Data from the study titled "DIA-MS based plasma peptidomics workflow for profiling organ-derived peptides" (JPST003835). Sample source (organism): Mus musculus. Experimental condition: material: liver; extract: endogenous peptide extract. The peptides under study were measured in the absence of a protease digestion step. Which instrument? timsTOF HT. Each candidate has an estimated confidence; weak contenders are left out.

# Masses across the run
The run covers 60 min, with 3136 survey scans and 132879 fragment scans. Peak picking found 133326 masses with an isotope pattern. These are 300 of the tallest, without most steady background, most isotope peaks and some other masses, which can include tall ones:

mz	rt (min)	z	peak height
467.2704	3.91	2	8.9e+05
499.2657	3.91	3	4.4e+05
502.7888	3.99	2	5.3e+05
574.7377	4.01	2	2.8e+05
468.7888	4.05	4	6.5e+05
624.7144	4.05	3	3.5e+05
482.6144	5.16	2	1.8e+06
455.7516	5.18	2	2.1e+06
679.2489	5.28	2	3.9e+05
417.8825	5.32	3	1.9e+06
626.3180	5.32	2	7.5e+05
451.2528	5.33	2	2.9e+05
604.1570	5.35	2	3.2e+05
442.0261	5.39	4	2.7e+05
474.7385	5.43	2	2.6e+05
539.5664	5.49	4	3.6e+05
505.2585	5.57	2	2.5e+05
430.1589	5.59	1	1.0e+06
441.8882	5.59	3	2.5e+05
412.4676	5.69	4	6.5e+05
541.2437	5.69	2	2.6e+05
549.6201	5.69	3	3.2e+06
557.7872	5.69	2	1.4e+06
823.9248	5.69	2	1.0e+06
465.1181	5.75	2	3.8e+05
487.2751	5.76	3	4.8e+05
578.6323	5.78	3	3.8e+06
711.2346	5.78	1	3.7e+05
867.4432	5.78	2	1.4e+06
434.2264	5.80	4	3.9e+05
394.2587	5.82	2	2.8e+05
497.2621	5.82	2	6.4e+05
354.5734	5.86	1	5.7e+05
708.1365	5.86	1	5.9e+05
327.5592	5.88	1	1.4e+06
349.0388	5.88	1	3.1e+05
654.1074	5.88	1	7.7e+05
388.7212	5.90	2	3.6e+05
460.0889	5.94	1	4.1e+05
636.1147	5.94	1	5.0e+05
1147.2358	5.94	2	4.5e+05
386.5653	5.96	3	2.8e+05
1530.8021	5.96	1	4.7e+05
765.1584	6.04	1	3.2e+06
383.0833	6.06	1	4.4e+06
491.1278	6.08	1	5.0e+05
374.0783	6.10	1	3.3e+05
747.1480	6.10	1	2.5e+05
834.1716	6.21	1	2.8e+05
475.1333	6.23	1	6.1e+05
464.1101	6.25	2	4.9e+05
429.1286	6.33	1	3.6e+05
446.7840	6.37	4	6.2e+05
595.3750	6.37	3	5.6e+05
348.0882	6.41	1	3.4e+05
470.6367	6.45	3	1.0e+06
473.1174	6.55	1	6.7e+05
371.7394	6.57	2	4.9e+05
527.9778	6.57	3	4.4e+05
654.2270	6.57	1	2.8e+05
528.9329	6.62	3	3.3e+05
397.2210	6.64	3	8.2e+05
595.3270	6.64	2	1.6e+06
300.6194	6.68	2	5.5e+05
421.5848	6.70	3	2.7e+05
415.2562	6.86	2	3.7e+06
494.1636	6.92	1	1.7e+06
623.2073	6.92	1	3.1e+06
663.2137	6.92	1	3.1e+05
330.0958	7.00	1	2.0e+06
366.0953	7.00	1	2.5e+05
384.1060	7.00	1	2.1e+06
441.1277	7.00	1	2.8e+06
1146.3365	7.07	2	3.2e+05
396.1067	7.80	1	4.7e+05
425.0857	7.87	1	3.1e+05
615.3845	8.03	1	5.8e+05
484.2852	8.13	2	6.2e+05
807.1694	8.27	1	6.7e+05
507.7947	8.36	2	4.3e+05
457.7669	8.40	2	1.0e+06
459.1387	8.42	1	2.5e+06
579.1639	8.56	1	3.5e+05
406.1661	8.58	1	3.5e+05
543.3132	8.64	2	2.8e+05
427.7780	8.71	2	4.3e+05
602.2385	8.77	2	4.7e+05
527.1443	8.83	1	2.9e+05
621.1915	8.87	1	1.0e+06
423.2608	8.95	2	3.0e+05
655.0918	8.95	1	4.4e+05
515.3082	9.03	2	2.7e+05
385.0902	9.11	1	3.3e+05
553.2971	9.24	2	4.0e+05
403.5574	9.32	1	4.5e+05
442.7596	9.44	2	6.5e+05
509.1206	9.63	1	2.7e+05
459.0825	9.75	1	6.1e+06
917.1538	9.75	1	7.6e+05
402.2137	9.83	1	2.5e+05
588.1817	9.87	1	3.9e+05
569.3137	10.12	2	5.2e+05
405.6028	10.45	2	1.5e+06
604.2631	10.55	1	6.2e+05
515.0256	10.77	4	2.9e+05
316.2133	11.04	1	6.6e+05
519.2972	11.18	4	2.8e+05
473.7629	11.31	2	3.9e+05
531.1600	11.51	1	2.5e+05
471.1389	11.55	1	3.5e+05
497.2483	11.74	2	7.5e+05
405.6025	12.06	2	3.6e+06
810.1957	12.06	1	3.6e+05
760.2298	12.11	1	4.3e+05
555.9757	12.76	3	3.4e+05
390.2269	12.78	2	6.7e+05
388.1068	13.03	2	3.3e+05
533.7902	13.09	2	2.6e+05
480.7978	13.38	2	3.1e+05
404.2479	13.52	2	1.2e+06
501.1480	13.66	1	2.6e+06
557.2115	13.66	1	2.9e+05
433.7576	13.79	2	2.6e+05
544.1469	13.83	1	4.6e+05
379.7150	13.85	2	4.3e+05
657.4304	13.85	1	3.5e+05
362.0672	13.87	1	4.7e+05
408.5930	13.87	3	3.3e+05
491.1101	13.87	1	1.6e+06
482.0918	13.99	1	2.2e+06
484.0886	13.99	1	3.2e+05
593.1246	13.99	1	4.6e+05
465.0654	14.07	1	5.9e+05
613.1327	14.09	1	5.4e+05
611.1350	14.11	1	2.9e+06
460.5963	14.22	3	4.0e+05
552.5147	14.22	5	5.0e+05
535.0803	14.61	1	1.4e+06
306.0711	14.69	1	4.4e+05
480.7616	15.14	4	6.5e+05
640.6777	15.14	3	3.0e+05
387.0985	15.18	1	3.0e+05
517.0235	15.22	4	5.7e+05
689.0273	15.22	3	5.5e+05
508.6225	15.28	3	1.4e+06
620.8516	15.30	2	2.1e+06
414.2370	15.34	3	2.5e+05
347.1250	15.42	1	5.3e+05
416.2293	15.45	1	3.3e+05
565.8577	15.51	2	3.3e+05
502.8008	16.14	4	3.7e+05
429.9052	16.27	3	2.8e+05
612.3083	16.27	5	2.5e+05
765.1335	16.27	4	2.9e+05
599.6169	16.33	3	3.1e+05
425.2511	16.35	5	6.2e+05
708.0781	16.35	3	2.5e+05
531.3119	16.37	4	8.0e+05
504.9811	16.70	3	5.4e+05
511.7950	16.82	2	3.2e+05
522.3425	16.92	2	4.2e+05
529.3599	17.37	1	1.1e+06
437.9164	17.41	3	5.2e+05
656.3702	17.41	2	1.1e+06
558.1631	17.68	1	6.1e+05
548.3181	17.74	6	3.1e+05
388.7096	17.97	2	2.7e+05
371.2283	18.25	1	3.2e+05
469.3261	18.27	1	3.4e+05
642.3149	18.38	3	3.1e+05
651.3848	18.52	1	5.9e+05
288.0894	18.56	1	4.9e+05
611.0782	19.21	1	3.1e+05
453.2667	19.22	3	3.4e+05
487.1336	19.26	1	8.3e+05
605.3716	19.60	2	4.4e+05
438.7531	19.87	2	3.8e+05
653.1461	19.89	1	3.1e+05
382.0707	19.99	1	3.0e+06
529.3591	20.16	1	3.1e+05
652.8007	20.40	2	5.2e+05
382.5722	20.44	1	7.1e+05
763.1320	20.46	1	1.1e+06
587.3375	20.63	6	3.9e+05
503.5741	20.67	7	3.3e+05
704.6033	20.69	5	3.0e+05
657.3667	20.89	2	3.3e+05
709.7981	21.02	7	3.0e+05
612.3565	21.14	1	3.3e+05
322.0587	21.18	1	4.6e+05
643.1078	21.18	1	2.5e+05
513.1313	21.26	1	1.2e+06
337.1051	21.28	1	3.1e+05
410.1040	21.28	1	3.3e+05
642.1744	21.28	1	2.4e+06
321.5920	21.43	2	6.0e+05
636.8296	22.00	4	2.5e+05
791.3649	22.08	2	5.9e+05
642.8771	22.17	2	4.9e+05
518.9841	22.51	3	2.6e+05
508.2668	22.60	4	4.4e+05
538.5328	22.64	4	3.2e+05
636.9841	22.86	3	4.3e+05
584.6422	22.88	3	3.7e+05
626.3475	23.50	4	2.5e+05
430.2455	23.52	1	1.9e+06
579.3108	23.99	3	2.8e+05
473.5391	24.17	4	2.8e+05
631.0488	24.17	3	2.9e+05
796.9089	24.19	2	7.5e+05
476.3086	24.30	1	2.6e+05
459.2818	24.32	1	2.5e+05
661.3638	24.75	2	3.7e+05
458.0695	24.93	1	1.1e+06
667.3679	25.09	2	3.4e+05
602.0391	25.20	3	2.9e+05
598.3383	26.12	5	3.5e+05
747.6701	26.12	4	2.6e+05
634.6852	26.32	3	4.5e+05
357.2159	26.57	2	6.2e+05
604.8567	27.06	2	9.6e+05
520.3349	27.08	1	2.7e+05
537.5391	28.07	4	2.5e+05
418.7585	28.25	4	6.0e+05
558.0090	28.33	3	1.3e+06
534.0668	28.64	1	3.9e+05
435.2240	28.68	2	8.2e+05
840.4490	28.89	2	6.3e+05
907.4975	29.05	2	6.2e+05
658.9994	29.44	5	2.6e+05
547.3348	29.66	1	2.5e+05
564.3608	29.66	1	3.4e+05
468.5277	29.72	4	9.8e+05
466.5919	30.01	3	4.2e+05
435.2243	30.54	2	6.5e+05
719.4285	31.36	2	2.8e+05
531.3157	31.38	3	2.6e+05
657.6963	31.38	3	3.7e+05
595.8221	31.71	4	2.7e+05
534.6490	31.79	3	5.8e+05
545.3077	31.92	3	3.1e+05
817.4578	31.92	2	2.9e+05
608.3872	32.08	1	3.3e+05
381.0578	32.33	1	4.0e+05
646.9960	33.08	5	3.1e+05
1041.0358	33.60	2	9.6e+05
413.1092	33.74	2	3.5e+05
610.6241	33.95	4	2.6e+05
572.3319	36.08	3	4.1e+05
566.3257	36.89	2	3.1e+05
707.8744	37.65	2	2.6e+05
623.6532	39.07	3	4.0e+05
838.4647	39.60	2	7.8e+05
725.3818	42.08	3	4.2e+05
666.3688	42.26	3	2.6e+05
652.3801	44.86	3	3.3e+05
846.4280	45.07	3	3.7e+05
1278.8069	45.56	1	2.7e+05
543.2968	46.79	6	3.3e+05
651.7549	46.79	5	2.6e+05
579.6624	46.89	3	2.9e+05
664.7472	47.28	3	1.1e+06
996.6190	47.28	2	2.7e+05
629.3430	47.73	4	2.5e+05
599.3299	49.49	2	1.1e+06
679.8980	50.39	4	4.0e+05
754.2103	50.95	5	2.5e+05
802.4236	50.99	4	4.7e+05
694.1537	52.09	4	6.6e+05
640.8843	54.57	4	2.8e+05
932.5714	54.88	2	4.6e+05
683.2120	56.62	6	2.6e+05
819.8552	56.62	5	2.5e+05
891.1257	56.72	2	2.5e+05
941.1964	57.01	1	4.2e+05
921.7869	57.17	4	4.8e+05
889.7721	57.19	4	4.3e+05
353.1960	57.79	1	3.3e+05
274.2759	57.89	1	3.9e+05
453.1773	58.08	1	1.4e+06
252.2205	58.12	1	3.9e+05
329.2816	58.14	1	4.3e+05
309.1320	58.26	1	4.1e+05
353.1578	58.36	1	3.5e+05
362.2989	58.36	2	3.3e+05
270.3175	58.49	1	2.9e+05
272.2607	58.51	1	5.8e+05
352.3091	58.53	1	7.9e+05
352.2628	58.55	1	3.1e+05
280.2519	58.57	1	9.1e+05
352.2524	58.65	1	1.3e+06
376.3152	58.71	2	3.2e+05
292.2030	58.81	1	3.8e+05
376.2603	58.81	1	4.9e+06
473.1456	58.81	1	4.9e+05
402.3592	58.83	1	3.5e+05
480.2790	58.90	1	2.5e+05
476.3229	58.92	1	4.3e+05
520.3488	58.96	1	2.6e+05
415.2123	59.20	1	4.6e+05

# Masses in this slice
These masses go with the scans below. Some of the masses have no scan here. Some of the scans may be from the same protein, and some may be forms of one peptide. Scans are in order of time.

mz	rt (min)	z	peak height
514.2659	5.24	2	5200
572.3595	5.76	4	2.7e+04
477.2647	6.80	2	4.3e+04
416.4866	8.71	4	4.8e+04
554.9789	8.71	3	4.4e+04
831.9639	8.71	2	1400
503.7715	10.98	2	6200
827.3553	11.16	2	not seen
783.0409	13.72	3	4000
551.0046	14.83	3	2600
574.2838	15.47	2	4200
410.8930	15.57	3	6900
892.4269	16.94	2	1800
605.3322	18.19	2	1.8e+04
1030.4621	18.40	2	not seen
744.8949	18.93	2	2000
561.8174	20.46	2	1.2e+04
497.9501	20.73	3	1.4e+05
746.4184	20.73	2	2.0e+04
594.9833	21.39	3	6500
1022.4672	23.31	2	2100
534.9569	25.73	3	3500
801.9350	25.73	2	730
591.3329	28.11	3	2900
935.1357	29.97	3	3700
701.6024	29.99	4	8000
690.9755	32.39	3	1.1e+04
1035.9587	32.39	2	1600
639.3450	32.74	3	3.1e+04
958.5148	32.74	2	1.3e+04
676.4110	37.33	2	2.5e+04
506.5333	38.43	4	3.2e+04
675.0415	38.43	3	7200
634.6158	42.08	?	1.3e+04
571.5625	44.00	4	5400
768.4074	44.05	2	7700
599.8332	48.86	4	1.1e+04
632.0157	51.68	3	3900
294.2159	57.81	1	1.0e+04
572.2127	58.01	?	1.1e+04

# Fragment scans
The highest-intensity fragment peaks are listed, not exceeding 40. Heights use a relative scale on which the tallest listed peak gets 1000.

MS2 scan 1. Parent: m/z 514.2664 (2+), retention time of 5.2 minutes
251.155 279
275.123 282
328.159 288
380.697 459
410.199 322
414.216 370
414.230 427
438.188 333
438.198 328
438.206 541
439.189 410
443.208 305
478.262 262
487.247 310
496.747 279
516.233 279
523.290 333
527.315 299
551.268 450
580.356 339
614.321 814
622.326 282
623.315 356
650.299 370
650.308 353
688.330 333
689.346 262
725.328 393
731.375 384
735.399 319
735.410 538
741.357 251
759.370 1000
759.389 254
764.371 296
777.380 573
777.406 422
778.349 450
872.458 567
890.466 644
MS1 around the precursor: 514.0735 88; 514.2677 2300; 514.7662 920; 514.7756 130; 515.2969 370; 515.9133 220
Ion assignments: y5 614.32, y6 777.38, y7 890.47, b2 251.16, b3 414.22, b4 551.27, b5 688.33, b6 759.37, b7 872.46, b6-H2O 741.36, a6 731.38, int. YHH 438.19
Match: HIYHHALH, probability 0.99

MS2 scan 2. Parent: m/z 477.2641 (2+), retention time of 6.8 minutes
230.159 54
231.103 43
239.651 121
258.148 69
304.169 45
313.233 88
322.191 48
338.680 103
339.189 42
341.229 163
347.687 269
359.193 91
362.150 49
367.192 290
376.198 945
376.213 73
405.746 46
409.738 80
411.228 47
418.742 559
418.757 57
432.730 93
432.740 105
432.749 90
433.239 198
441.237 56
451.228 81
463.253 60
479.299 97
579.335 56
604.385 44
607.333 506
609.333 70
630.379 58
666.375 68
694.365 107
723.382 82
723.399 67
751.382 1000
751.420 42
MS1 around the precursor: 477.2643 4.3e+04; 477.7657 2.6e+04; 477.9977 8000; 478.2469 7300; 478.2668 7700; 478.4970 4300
Ion assignments: b3 341.23, b4++ 239.65, b5 607.33, b5++ 304.17, b6 694.37, b6++ 347.69, b7 751.38, b7++ 376.20, b8++ 432.74, b6-H2O++ 338.68, b7-H2O++ 367.19, a3 313.23, a5 579.34, a6 666.38, int. SGL 258.15, int. LAHE 451.23
Match: RLAHESGLA, probability 0.98

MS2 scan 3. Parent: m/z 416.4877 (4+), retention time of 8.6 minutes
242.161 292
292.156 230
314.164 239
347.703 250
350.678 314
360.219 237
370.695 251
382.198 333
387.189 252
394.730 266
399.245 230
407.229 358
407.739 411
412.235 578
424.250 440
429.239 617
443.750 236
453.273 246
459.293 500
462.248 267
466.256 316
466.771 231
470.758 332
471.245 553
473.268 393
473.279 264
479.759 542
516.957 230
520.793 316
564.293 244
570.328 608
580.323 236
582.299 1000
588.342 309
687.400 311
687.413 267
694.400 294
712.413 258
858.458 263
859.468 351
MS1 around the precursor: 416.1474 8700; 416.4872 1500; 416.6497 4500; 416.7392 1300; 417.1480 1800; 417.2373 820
Ion assignments: y4 459.29, y5 588.34, y6 687.40, y7++ 394.73, b6 712.41, y5-H2O 570.33, b5-NH3 582.30, b6-H2O 694.40, b6-H2O++ 347.70, b7-NH3 858.46, b7-H2O++ 429.24, b8-H2O++ 479.76, prec-NH3++++ 412.24
Match: QKRADLYTVESKKP, probability 0.90

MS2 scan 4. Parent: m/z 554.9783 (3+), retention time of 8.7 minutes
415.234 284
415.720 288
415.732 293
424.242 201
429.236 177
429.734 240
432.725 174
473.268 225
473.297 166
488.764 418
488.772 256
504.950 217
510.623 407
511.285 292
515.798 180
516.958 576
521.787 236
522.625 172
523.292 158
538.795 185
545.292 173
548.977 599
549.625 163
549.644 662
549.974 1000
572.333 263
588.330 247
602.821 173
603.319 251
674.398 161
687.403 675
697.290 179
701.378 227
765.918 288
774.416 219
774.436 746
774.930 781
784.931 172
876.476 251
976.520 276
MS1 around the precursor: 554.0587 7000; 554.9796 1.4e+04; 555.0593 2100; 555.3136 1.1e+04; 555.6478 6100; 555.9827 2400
Ion assignments: y5 588.33, y6 687.40, b8 976.52, b8++ 488.76, b10++ 602.82, b13++ 774.44, b7-H2O++ 429.24, b12-H2O++ 701.38, b13-NH3++ 765.92, prec-H2O+++ 548.98, b10++ isotope 603.32
Match: QKRADLYTVESKKP, probability 0.90

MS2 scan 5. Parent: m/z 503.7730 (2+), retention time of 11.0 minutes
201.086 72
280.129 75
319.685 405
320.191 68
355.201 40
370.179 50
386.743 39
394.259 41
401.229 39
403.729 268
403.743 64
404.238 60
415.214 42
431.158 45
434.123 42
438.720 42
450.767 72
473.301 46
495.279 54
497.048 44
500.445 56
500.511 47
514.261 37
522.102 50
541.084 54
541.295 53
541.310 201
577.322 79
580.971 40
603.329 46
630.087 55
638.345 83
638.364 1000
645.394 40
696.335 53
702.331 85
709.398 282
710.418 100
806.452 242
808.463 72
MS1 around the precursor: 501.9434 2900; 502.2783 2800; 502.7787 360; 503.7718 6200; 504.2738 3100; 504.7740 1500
Ion assignments: y5 541.31, y6 638.36, y6++ 319.69, y7 709.40, y7++ 355.20, y8 806.45, y8++ 403.73, b2 201.09, b3-H2O 280.13
Match: EAPAPPRPTA, probability 0.90

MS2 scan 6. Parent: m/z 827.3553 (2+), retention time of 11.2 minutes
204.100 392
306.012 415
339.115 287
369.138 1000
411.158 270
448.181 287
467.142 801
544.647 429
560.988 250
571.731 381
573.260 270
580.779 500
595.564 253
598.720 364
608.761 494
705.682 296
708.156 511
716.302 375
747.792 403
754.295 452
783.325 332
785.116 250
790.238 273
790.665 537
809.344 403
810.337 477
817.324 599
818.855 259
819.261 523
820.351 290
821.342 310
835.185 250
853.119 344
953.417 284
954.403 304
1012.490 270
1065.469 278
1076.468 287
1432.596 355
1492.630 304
Ion assignments: y2 204.10, b7 817.32, b9 1076.47, y8-NH3 820.35, b3-H2O 369.14, b11-H2O++ 608.76, b13-H2O 1432.60
Match: EQESEVDMKSATDNA, probability 0.60 or another sequence or form, probability 0.40

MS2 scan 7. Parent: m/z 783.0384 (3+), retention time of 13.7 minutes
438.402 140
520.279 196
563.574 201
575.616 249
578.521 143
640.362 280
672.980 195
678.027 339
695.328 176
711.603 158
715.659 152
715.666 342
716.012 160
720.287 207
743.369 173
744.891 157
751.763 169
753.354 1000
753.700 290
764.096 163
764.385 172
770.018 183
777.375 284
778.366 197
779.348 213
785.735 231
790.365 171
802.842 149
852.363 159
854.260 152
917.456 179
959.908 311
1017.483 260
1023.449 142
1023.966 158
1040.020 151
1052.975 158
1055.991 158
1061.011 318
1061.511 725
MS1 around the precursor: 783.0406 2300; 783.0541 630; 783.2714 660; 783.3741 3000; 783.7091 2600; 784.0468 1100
Ion assignments: y14++ 744.89, y20++ 1017.48, y21++ 1061.01, b20++ 1023.45, prec-NH3+++ 777.38, y21++ isotope 1061.51
Match: PESNSAEGSDRSEEQVSGAKVIA, probability 0.60 or another sequence or form, probability 0.40

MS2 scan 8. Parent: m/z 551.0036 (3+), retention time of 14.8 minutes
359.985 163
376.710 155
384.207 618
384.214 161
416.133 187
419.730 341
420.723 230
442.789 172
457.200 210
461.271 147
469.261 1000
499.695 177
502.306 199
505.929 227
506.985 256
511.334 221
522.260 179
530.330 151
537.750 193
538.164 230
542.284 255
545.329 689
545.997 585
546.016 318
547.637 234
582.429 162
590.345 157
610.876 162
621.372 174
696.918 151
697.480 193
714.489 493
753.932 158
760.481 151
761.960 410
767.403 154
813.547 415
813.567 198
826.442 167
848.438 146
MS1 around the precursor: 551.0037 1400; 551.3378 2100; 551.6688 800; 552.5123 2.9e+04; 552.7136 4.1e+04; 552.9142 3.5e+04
Ion assignments: y6 714.49, y7 813.55, y9++ 511.33, y14++ 761.96, b7 767.40, b7++ 384.21, b8++ 419.73, b9++ 469.26, prec-NH3+++ 545.33
Match: KGTEITHAVVIKKLN, probability 0.90

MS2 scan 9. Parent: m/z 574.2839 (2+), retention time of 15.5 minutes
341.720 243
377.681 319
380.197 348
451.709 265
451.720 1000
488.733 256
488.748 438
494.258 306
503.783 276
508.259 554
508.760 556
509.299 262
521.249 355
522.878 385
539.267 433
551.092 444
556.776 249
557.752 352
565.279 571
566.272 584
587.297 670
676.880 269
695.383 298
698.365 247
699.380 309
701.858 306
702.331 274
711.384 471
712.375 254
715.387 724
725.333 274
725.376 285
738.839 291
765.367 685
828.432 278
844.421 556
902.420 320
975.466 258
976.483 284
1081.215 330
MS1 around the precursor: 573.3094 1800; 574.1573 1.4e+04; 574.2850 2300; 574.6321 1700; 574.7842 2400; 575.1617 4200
Ion assignments: y5 587.30, y6 715.39, y7 844.42, y8 975.47, b7 765.37, b8 902.42, b8++ 451.71, b9++ 508.26, y6-NH3 698.37, prec-H2O++ 565.28, b9++ isotope 508.76
Match: ATMEKGFHLN, probability 0.99

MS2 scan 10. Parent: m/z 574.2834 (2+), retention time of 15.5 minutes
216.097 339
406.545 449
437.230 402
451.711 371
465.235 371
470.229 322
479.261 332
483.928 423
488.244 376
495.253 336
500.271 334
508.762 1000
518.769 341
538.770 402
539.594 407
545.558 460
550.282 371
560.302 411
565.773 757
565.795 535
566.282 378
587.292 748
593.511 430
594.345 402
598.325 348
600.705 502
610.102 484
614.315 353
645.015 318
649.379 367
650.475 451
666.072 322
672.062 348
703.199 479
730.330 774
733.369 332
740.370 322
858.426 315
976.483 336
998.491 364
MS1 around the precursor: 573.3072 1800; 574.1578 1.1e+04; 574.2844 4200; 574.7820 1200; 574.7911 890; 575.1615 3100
Ion assignments: y5 587.29, y8++ 488.24, y9++ 538.77, b8++ 451.71, b9-NH3 998.49, prec-NH3++ 565.77
Match: ATMEKGFHLN, probability 0.90

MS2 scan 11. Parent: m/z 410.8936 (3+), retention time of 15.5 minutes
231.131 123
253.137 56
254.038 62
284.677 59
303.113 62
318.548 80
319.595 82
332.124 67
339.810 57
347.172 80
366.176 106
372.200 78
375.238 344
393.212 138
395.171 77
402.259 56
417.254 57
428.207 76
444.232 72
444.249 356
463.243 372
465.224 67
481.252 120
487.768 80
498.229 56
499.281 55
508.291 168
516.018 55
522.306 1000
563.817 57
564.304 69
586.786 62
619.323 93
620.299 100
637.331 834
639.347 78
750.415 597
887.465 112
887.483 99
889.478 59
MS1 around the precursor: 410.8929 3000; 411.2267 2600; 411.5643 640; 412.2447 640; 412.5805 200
Ion assignments: y3 375.24, y4 522.31, y5 637.33, y6 750.42, y7 887.47, y7++ 444.23, y8++ 508.29, b4 481.25, y5-H2O 619.32, y5-NH3 620.30, y8-H2O++ 499.28, b4-H2O 463.24, int. HID 366.18
Match: SQKHIDFSLR, probability 0.99

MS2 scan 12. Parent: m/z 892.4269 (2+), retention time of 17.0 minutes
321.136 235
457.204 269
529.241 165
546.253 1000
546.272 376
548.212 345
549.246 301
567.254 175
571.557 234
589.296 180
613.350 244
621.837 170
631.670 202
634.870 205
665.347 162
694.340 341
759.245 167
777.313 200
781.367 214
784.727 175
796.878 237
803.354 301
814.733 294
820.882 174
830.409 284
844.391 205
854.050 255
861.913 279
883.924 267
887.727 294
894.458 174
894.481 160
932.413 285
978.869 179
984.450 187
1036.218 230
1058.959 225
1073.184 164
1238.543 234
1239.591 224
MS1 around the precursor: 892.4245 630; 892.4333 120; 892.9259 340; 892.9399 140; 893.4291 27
Ion assignments: y6 546.25, y8 803.35, b7 694.34, b8 781.37, prec-NH3++ 883.92, int. PGSQS 457.20
Match: PTTPPAESSIEQPGSQSA, probability 0.60 or another sequence or form, probability 0.40

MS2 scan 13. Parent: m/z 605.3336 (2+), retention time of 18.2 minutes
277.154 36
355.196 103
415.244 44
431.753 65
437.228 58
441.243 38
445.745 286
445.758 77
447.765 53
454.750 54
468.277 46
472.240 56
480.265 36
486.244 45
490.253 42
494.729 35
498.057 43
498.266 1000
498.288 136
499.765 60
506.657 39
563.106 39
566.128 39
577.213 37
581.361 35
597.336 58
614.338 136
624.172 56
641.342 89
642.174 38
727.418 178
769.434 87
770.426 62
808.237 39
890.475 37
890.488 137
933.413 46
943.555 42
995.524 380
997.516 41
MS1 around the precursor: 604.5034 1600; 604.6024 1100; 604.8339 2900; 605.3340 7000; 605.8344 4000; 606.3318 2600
Ion assignments: y5 641.34, y6 769.43, y8 995.52, y8++ 498.27, b4 441.24, int. LY 277.15, int. PEKM 486.24, int. PEKMK 614.34, int. PEKMKL 727.42
Match: TIPEKMKLYS, probability 0.90

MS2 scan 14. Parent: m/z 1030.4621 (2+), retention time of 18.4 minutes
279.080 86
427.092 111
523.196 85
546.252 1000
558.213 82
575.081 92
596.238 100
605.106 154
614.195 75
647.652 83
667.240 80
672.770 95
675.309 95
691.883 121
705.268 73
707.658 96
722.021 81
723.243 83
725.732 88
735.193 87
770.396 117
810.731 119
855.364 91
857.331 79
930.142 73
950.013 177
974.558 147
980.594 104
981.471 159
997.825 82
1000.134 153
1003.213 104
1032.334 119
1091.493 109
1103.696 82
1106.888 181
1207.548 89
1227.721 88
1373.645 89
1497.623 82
Ion assignments: y6 546.25, b5-H2O 558.21, b14-NH3 1497.62
Match: EM(ox)PTTPPAESSIEQPGSQSA, probability 0.60 or another sequence or form, probability 0.40

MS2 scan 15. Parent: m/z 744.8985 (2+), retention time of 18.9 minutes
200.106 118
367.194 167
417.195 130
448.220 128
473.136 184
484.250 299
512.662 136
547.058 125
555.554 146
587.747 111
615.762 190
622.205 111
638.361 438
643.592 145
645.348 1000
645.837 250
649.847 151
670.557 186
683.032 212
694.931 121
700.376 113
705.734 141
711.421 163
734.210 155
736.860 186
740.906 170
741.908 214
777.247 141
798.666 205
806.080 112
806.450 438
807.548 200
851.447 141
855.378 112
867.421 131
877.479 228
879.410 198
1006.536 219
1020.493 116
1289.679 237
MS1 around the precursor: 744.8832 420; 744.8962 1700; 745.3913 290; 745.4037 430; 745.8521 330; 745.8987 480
Ion assignments: y6 638.36, y8 806.45, y9 877.48, y10 1006.54, y13 1289.68, y13++ 645.35, b2 200.11, b13++ 649.85, b14++ 700.38
Match: AQPSVEAPAPPRPTA, probability 0.99

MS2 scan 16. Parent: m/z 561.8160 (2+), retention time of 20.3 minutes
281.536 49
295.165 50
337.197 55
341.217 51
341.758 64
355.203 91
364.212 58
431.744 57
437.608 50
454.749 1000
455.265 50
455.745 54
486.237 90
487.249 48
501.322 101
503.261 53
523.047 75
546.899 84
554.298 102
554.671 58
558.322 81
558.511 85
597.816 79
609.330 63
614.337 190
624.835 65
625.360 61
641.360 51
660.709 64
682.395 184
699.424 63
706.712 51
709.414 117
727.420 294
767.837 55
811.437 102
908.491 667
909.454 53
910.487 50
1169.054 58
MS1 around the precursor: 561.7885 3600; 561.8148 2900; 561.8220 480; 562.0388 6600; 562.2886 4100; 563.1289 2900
Compared with scan 13, the neutral mass is about 87.04 Da lighter. Shifted by that mass, divided by the ion's charge: scan 13's y5 to 554.30 (y4 here), y6 to 682.40 (y5 here), y8 to 908.49 (y7 here), y8++ to 454.75 (y7++ here).
Ion assignments: y2 295.17, y4 554.30, y5 682.40, y6 811.44, y7 908.49, y7++ 454.75, int. PEKM 486.24, int. KMKL 501.32, int. PEKMK 614.34, int. PEKMKL 727.42
Match: TIPEKMKLY, probability 0.99

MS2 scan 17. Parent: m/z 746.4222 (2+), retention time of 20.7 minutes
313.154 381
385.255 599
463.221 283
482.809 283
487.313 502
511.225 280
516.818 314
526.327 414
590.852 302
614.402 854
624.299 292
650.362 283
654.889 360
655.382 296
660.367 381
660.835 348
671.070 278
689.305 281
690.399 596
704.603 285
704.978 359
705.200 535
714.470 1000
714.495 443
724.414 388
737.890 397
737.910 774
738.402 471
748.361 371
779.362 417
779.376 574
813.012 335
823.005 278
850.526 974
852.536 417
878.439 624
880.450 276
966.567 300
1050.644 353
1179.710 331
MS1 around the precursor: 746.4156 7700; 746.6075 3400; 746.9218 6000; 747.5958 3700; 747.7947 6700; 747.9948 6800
Ion assignments: y3 385.26, y5 614.40, y7 850.53, y9 1050.64, b3 313.15, b7 779.36, b8 878.44, y9-H2O++ 516.82, b5-H2O 511.23, b6-H2O 624.30, b12-H2O++ 650.36, prec-NH3++ 737.91
Match: (ac)-AAQESLHVKTPLR, probability 0.99

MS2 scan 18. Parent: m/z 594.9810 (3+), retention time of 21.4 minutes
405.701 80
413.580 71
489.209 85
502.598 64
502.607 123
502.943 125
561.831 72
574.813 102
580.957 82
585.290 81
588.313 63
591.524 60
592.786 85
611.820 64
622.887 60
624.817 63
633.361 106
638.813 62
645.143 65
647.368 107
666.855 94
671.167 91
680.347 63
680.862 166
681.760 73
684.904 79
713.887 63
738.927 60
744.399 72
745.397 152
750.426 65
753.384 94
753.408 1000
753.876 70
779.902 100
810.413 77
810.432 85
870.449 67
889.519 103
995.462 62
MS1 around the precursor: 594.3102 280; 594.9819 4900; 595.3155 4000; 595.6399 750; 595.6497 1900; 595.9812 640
Ion assignments: y5 633.36, y7 889.52, y10++ 647.37, y12++ 753.41, y12+++ 502.61, y13++ 810.43, y12-H2O++ 744.40, y12+++ isotope 502.94
Match: YNPDFEKQKPEFLK, probability 0.90

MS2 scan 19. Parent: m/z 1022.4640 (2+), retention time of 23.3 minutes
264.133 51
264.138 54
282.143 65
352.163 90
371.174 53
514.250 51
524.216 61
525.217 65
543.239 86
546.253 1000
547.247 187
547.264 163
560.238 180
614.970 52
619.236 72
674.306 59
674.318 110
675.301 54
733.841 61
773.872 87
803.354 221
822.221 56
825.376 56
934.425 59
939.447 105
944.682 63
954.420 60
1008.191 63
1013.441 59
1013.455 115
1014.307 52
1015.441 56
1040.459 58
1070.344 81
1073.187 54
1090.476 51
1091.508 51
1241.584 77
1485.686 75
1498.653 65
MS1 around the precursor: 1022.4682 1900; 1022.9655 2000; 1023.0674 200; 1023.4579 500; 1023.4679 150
Ion assignments: y6 546.25, y7 674.31, y8 803.35, b5 560.24, b8 825.38, b9 954.42, b12 1241.58, b14 1498.65, prec-H2O++ 1013.46
Match: EMPTTPPAESSIEQPGSQSA, probability 0.90

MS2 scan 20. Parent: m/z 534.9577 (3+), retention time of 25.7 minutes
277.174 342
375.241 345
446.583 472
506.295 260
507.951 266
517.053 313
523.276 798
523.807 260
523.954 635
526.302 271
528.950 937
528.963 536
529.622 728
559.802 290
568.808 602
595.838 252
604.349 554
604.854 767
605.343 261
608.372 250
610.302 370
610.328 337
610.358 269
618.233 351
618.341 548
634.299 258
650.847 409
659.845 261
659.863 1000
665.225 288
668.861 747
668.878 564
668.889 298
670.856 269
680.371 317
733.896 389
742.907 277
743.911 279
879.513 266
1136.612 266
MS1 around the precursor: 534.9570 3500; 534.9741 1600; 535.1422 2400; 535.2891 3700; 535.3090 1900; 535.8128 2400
Ion assignments: b3 375.24, b7 879.51, b10 1136.61, b10++ 568.81, b11++ 618.34, b12++ 668.86, b10-H2O++ 559.80, b12-H2O++ 659.86, b13-NH3++ 733.90, prec-H2O+++ 528.95
Match: KVFKVYNEAGVTFT, probability 0.90

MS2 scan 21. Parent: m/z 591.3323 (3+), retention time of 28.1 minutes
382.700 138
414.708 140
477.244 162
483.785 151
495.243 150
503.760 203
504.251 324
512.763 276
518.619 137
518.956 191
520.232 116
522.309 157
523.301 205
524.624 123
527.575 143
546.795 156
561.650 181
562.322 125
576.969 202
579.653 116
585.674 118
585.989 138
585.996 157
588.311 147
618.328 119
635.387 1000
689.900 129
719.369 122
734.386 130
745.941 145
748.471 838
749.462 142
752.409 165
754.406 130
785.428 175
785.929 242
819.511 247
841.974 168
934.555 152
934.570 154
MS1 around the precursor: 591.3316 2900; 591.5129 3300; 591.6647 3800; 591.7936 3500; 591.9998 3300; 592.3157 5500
Ion assignments: y4 522.31, y5 635.39, y6 748.47, y7 819.51, y13++ 745.94, b5 523.30, b7 752.41, b9++ 477.24, b10++ 512.76, b14++ 785.43, b15++ 841.97, b10-H2O++ 503.76, b10-NH3++ 504.25, b14++ isotope 785.93
Match: GSHKITQSNAILRYLA, probability 0.70 or GSHKITQSNAILRYIA, probability 0.25
The I/L forms fit the peaks equally well.

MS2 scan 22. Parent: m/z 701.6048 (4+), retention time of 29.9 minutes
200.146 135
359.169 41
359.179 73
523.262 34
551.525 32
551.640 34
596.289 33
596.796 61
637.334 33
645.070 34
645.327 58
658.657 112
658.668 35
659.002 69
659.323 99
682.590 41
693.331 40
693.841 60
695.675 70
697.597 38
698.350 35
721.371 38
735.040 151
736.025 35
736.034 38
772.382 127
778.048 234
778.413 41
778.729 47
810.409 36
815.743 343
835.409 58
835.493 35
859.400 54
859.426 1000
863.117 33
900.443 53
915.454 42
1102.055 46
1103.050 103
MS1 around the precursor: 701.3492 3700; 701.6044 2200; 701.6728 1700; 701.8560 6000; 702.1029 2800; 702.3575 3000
Ion assignments: y6 721.37, y9++ 596.29, y18++ 1102.06, y18+++ 735.04, y19+++ 778.05, y20+++ 815.74, y21+++ 859.43, b3 359.18, b6 698.35
Match: NIMIEPQSTRKAQDFHWLTRSNM, probability 0.90

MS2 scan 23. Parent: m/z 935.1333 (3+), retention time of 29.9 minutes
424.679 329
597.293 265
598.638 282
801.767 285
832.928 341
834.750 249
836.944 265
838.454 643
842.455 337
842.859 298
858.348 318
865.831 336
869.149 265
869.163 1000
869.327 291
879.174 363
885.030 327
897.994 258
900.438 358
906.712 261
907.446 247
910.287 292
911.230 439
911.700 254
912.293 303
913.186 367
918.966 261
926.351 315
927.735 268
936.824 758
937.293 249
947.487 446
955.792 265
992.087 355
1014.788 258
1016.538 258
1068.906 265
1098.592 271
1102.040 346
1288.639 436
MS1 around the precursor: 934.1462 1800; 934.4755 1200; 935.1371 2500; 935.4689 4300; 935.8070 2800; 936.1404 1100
Ion assignments: y7 907.45, y18++ 1102.04, y21++ 1288.64
Match: NIMIEPQSTRKAQDFHWLTRSNM, probability 0.60 or another sequence or form, probability 0.40

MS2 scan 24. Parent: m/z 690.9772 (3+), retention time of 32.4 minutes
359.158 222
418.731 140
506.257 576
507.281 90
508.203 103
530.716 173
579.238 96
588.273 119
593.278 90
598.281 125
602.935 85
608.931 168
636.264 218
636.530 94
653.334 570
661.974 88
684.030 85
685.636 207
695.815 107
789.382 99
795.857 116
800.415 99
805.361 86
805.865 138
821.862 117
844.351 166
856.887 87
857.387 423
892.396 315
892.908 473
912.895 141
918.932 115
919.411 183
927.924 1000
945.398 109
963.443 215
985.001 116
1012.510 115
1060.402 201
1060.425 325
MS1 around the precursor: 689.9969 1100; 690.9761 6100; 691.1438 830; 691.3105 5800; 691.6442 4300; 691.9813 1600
Ion assignments: y5 653.33, y6 800.42, y14++ 856.89, y15++ 892.40, y16++ 927.92, b4 359.16, b9 945.40, b10 1060.43, b10++ 530.72, b11++ 579.24, b12++ 636.26, b16++ 912.90, y16-H2O++ 918.93, y16-NH3++ 919.41
Match: SEAAADREDDPNFFKMVE, probability 0.99

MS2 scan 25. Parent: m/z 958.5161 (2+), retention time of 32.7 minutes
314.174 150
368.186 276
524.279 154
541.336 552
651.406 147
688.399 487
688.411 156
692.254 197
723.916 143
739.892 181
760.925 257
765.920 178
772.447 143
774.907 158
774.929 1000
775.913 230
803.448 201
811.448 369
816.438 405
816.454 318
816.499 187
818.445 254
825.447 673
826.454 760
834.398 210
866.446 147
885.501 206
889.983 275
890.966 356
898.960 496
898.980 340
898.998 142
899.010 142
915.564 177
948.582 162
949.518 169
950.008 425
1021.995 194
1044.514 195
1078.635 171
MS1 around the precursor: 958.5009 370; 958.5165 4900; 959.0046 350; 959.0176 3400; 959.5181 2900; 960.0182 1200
Against scan 20, this peptide measures about 313.17 Da heavier. Shifted by that mass, divided by the ion's charge: that scan's b3 to 688.40 (b6 here), b11++ to 774.93 (b14++ here), b12++ to 825.45 (b15++ here).
Ion assignments: y3 368.19, y5 524.28, y15++ 866.45, b3 314.17, b5 541.34, b6 688.40, b7 816.50, b8 915.56, b9 1078.64, b14++ 774.93, b15++ 825.45, b16++ 898.98, b14-H2O++ 765.92, b15-H2O++ 816.44, b16-H2O++ 889.98, prec-H2O++ 949.52, prec-NH3++ 950.01
Match: AIEKVFKVYNEAGVTFT, probability 0.99

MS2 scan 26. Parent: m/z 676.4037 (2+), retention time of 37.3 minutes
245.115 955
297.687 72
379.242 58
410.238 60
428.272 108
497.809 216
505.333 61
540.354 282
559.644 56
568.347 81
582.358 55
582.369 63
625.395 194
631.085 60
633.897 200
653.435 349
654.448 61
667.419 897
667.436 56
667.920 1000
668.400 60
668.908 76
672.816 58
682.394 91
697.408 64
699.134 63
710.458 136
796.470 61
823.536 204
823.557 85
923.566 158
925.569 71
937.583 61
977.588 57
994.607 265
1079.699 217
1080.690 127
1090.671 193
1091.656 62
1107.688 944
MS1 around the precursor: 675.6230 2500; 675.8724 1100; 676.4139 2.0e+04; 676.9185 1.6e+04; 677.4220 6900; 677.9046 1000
Ion assignments: y2 245.12, b5 540.35, b6 653.44, b7 710.46, b8 823.54, b9 937.58, b10 994.61, b10++ 497.81, b11 1107.69, b10-NH3 977.59, b11-NH3 1090.67, a11 1079.70
Match: ALKVQLGLNGLPE, probability 0.99

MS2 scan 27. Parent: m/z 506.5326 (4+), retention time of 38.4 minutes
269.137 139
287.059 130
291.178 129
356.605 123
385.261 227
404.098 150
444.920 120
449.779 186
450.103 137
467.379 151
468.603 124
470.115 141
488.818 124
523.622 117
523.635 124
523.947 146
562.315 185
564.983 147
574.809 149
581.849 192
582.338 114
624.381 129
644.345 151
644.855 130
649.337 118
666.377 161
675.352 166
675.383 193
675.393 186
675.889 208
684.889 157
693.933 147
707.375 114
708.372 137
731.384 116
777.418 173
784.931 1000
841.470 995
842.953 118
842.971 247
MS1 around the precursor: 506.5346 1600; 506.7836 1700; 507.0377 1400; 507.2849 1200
Ion assignments: y3 385.26, y10++ 581.85, y13++ 784.93, y13+++ 523.62, y14++ 841.47, b6 675.35, b11++ 644.35, y11-NH3++ 666.38
Match: PMILGYWNVRGLTHPIR, probability 0.90

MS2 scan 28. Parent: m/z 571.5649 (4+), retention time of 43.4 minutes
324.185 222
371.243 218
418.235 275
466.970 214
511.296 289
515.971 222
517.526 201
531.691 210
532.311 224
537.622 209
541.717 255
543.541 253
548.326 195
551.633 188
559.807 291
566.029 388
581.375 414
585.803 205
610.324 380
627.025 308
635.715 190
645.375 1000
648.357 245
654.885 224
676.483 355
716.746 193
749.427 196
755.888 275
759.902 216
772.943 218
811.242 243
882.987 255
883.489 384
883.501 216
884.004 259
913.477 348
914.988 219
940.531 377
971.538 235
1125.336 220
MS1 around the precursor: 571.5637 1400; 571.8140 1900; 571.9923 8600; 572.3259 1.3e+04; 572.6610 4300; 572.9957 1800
Compared with scan 27, this peptide measures about 260.13 Da heavier. Moved by the same mass, divided by the ion's charge: scan 27's y3 to 645.38 (y5 here), y13++ to 914.99 (y15++ here), y13+++ to 610.32 (y15+++ here), y14++ to 971.54 (y16++ here).
Ion assignments: y4 548.33, y5 645.38, y7 883.49, y11++ 654.89, y15++ 914.99, y15+++ 610.32, y16++ 971.54, y3-CH4SO 371.24, y15-CH4SO++ 882.99
Match: PMILGYWNVRGLTHPIRM(ox)L, probability 0.90

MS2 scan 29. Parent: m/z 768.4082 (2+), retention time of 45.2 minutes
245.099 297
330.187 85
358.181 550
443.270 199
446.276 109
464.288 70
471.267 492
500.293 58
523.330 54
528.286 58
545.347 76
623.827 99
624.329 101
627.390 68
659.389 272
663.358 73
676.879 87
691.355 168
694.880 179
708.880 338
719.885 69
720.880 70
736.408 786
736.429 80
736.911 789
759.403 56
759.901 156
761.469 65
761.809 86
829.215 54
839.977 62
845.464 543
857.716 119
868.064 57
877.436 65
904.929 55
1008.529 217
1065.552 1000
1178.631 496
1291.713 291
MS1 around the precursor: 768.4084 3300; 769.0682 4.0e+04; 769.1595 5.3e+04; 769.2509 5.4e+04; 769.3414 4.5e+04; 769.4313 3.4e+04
Ion assignments: y4 446.28, y5 545.35, y6 659.39, y7 845.46, y8 1008.53, y9 1065.55, y10 1178.63, y11 1291.71, y12++ 719.89, b2 245.10, b3 358.18, b4 471.27, b5 528.29, b6 691.36, b7 877.44, b10++ 623.83, b12++ 708.88, b5-CH4SO 464.29, a3 330.19, a4 443.27, a5 500.29, a6 663.36, prec-CH4SO++ 736.41, prec-H2O++ 759.40, prec-NH3++ 759.90, b10++ isotope 624.33, prec-CH4SO++ isotope 736.91
Match: PM(ox)ILGYWNVRGLT, probability 0.99

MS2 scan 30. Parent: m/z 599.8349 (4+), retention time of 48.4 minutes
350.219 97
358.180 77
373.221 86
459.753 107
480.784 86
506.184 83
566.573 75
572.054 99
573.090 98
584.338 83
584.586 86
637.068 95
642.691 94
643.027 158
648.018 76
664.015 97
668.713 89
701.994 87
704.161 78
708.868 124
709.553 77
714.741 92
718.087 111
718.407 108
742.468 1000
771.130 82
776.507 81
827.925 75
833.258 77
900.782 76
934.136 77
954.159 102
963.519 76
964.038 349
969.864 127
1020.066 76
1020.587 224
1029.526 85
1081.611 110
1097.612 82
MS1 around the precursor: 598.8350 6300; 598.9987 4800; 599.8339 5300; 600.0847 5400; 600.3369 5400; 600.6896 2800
Ion assignments: y6 742.47, y16++ 963.52, y16+++ 642.69, y17++ 1020.07, y18+++ 718.09, b3 358.18, b12++ 708.87, b14++ 827.93, y16+++ isotope 643.03
Match: PM(ox)ILGYWNVRGLTHPIRMLL, probability 0.90

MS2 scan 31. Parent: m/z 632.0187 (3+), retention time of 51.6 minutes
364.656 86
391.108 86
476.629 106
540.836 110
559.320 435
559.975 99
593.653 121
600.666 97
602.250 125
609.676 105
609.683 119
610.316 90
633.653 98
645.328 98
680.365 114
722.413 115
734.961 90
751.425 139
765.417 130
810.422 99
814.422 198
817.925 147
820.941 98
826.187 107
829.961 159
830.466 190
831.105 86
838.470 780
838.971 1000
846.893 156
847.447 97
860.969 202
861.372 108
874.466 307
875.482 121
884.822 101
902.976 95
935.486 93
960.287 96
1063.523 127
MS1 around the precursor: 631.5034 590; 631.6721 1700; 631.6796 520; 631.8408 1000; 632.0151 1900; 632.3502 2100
Ion assignments: y14++ 838.47, b7 814.42, b14++ 817.93, b15++ 874.47, y14-NH3++ 829.96, y14-NH3++ isotope 830.47, y14++ isotope 838.97
Match: AFPNLRDFLARFEGLK, probability 0.90

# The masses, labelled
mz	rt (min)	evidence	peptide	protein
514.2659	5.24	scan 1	HIYHHALH	Eif3c
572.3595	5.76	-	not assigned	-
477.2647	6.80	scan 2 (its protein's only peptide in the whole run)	RLAHESGLA	Abcc6 (rests on one peptide)
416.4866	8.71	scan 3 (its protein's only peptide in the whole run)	QKRADLYTVESKKP	Nit2 (rests on one peptide)
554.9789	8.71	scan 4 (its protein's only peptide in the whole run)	QKRADLYTVESKKP	Nit2 (rests on one peptide)
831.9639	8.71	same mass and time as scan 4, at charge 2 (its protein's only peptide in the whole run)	QKRADLYTVESKKP	Nit2 (rests on one peptide)
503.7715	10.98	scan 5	EAPAPPRPTA	Slc25a22
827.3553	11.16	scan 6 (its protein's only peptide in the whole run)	EQESEVDMKSATDNA (uncertain)	Ndufs8, if the peptide is right (rests on one peptide)
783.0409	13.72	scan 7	PESNSAEGSDRSEEQVSGAKVIA (uncertain)	Hacl1, if the peptide is right
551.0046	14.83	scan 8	KGTEITHAVVIKKLN	Eif3c
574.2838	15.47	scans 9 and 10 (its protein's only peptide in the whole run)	ATMEKGFHLN	Hectd1 (rests on one peptide)
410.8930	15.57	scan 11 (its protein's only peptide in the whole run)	SQKHIDFSLR	Rps9 (rests on one peptide)
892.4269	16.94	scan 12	PTTPPAESSIEQPGSQSA (uncertain)	Mrps18b, if the peptide is right
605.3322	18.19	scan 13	TIPEKMKLYS	Gstm1
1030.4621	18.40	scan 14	EM(ox)PTTPPAESSIEQPGSQSA (uncertain)	Mrps18b, if the peptide is right
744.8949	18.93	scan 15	AQPSVEAPAPPRPTA	Slc25a22
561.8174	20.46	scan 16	TIPEKMKLY	Gstm1
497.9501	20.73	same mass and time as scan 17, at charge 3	(ac)-AAQESLHVKTPLR	Sds
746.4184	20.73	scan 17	(ac)-AAQESLHVKTPLR	Sds
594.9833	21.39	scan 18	YNPDFEKQKPEFLK	Gstm1
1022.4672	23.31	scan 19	EMPTTPPAESSIEQPGSQSA	Mrps18b
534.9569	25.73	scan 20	KVFKVYNEAGVTFT	Glud1
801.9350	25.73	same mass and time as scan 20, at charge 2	KVFKVYNEAGVTFT	Glud1
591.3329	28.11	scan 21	GSHKITQSNAILRYLA (I or L uncertain)	Gstm1 (or a close relative)
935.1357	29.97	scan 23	NIMIEPQSTRKAQDFHWLTRSNM (uncertain)	Hacl1, if the peptide is right
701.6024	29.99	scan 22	NIMIEPQSTRKAQDFHWLTRSNM	Hacl1
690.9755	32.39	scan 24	SEAAADREDDPNFFKMVE	Glud1
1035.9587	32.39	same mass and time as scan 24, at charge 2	SEAAADREDDPNFFKMVE	Glud1
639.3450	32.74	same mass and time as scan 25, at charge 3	AIEKVFKVYNEAGVTFT	Glud1
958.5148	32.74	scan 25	AIEKVFKVYNEAGVTFT	Glud1
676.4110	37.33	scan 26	ALKVQLGLNGLPE	Sds
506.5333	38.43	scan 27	PMILGYWNVRGLTHPIR	Gstm1
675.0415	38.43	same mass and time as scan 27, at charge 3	PMILGYWNVRGLTHPIR	Gstm1
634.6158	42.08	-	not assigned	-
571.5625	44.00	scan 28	PMILGYWNVRGLTHPIRM(ox)L	Gstm1
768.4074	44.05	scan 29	PM(ox)ILGYWNVRGLT	Gstm1
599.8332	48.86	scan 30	PM(ox)ILGYWNVRGLTHPIRMLL	Gstm1
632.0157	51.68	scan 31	AFPNLRDFLARFEGLK	Gstm1 (or a close relative)
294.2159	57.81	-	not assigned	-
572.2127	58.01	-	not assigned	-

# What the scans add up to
- Scans 1 and 8: 2 peptides of Eukaryotic translation initiation factor 3 subunit C (Eif3c, Q8R1B4). These scans cover residues 318-332 and 570-577 of its 911 residues.
- Scans 5 and 15: 2 peptides of Mitochondrial glutamate carrier 1 (Slc25a22, Q9D6M3). These scans cover residues 156-170 of its 323 residues.
- Scans 13, 16, 18, 21, 27, 28, 29, 30 and 31: 9 peptides of Glutathione S-transferase Mu 1 (Gstm1, P10649). These scans cover residues 2-21, 66-81, 116-139 and 177-192 of its 218 residues. 2 of the peptides could also come from a close relative.
- Scans 17 and 26: 2 peptides of L-serine dehydratase/L-threonine deaminase (Sds, Q8VBT2). These scans cover residues 2-14 and 315-327 of its 327 residues.
- Scans 20, 24 and 25: 3 peptides of Glutamate dehydrogenase 1, mitochondrial (Glud1, P26443). These scans cover residues 54-71 and 542-558 of its 558 residues.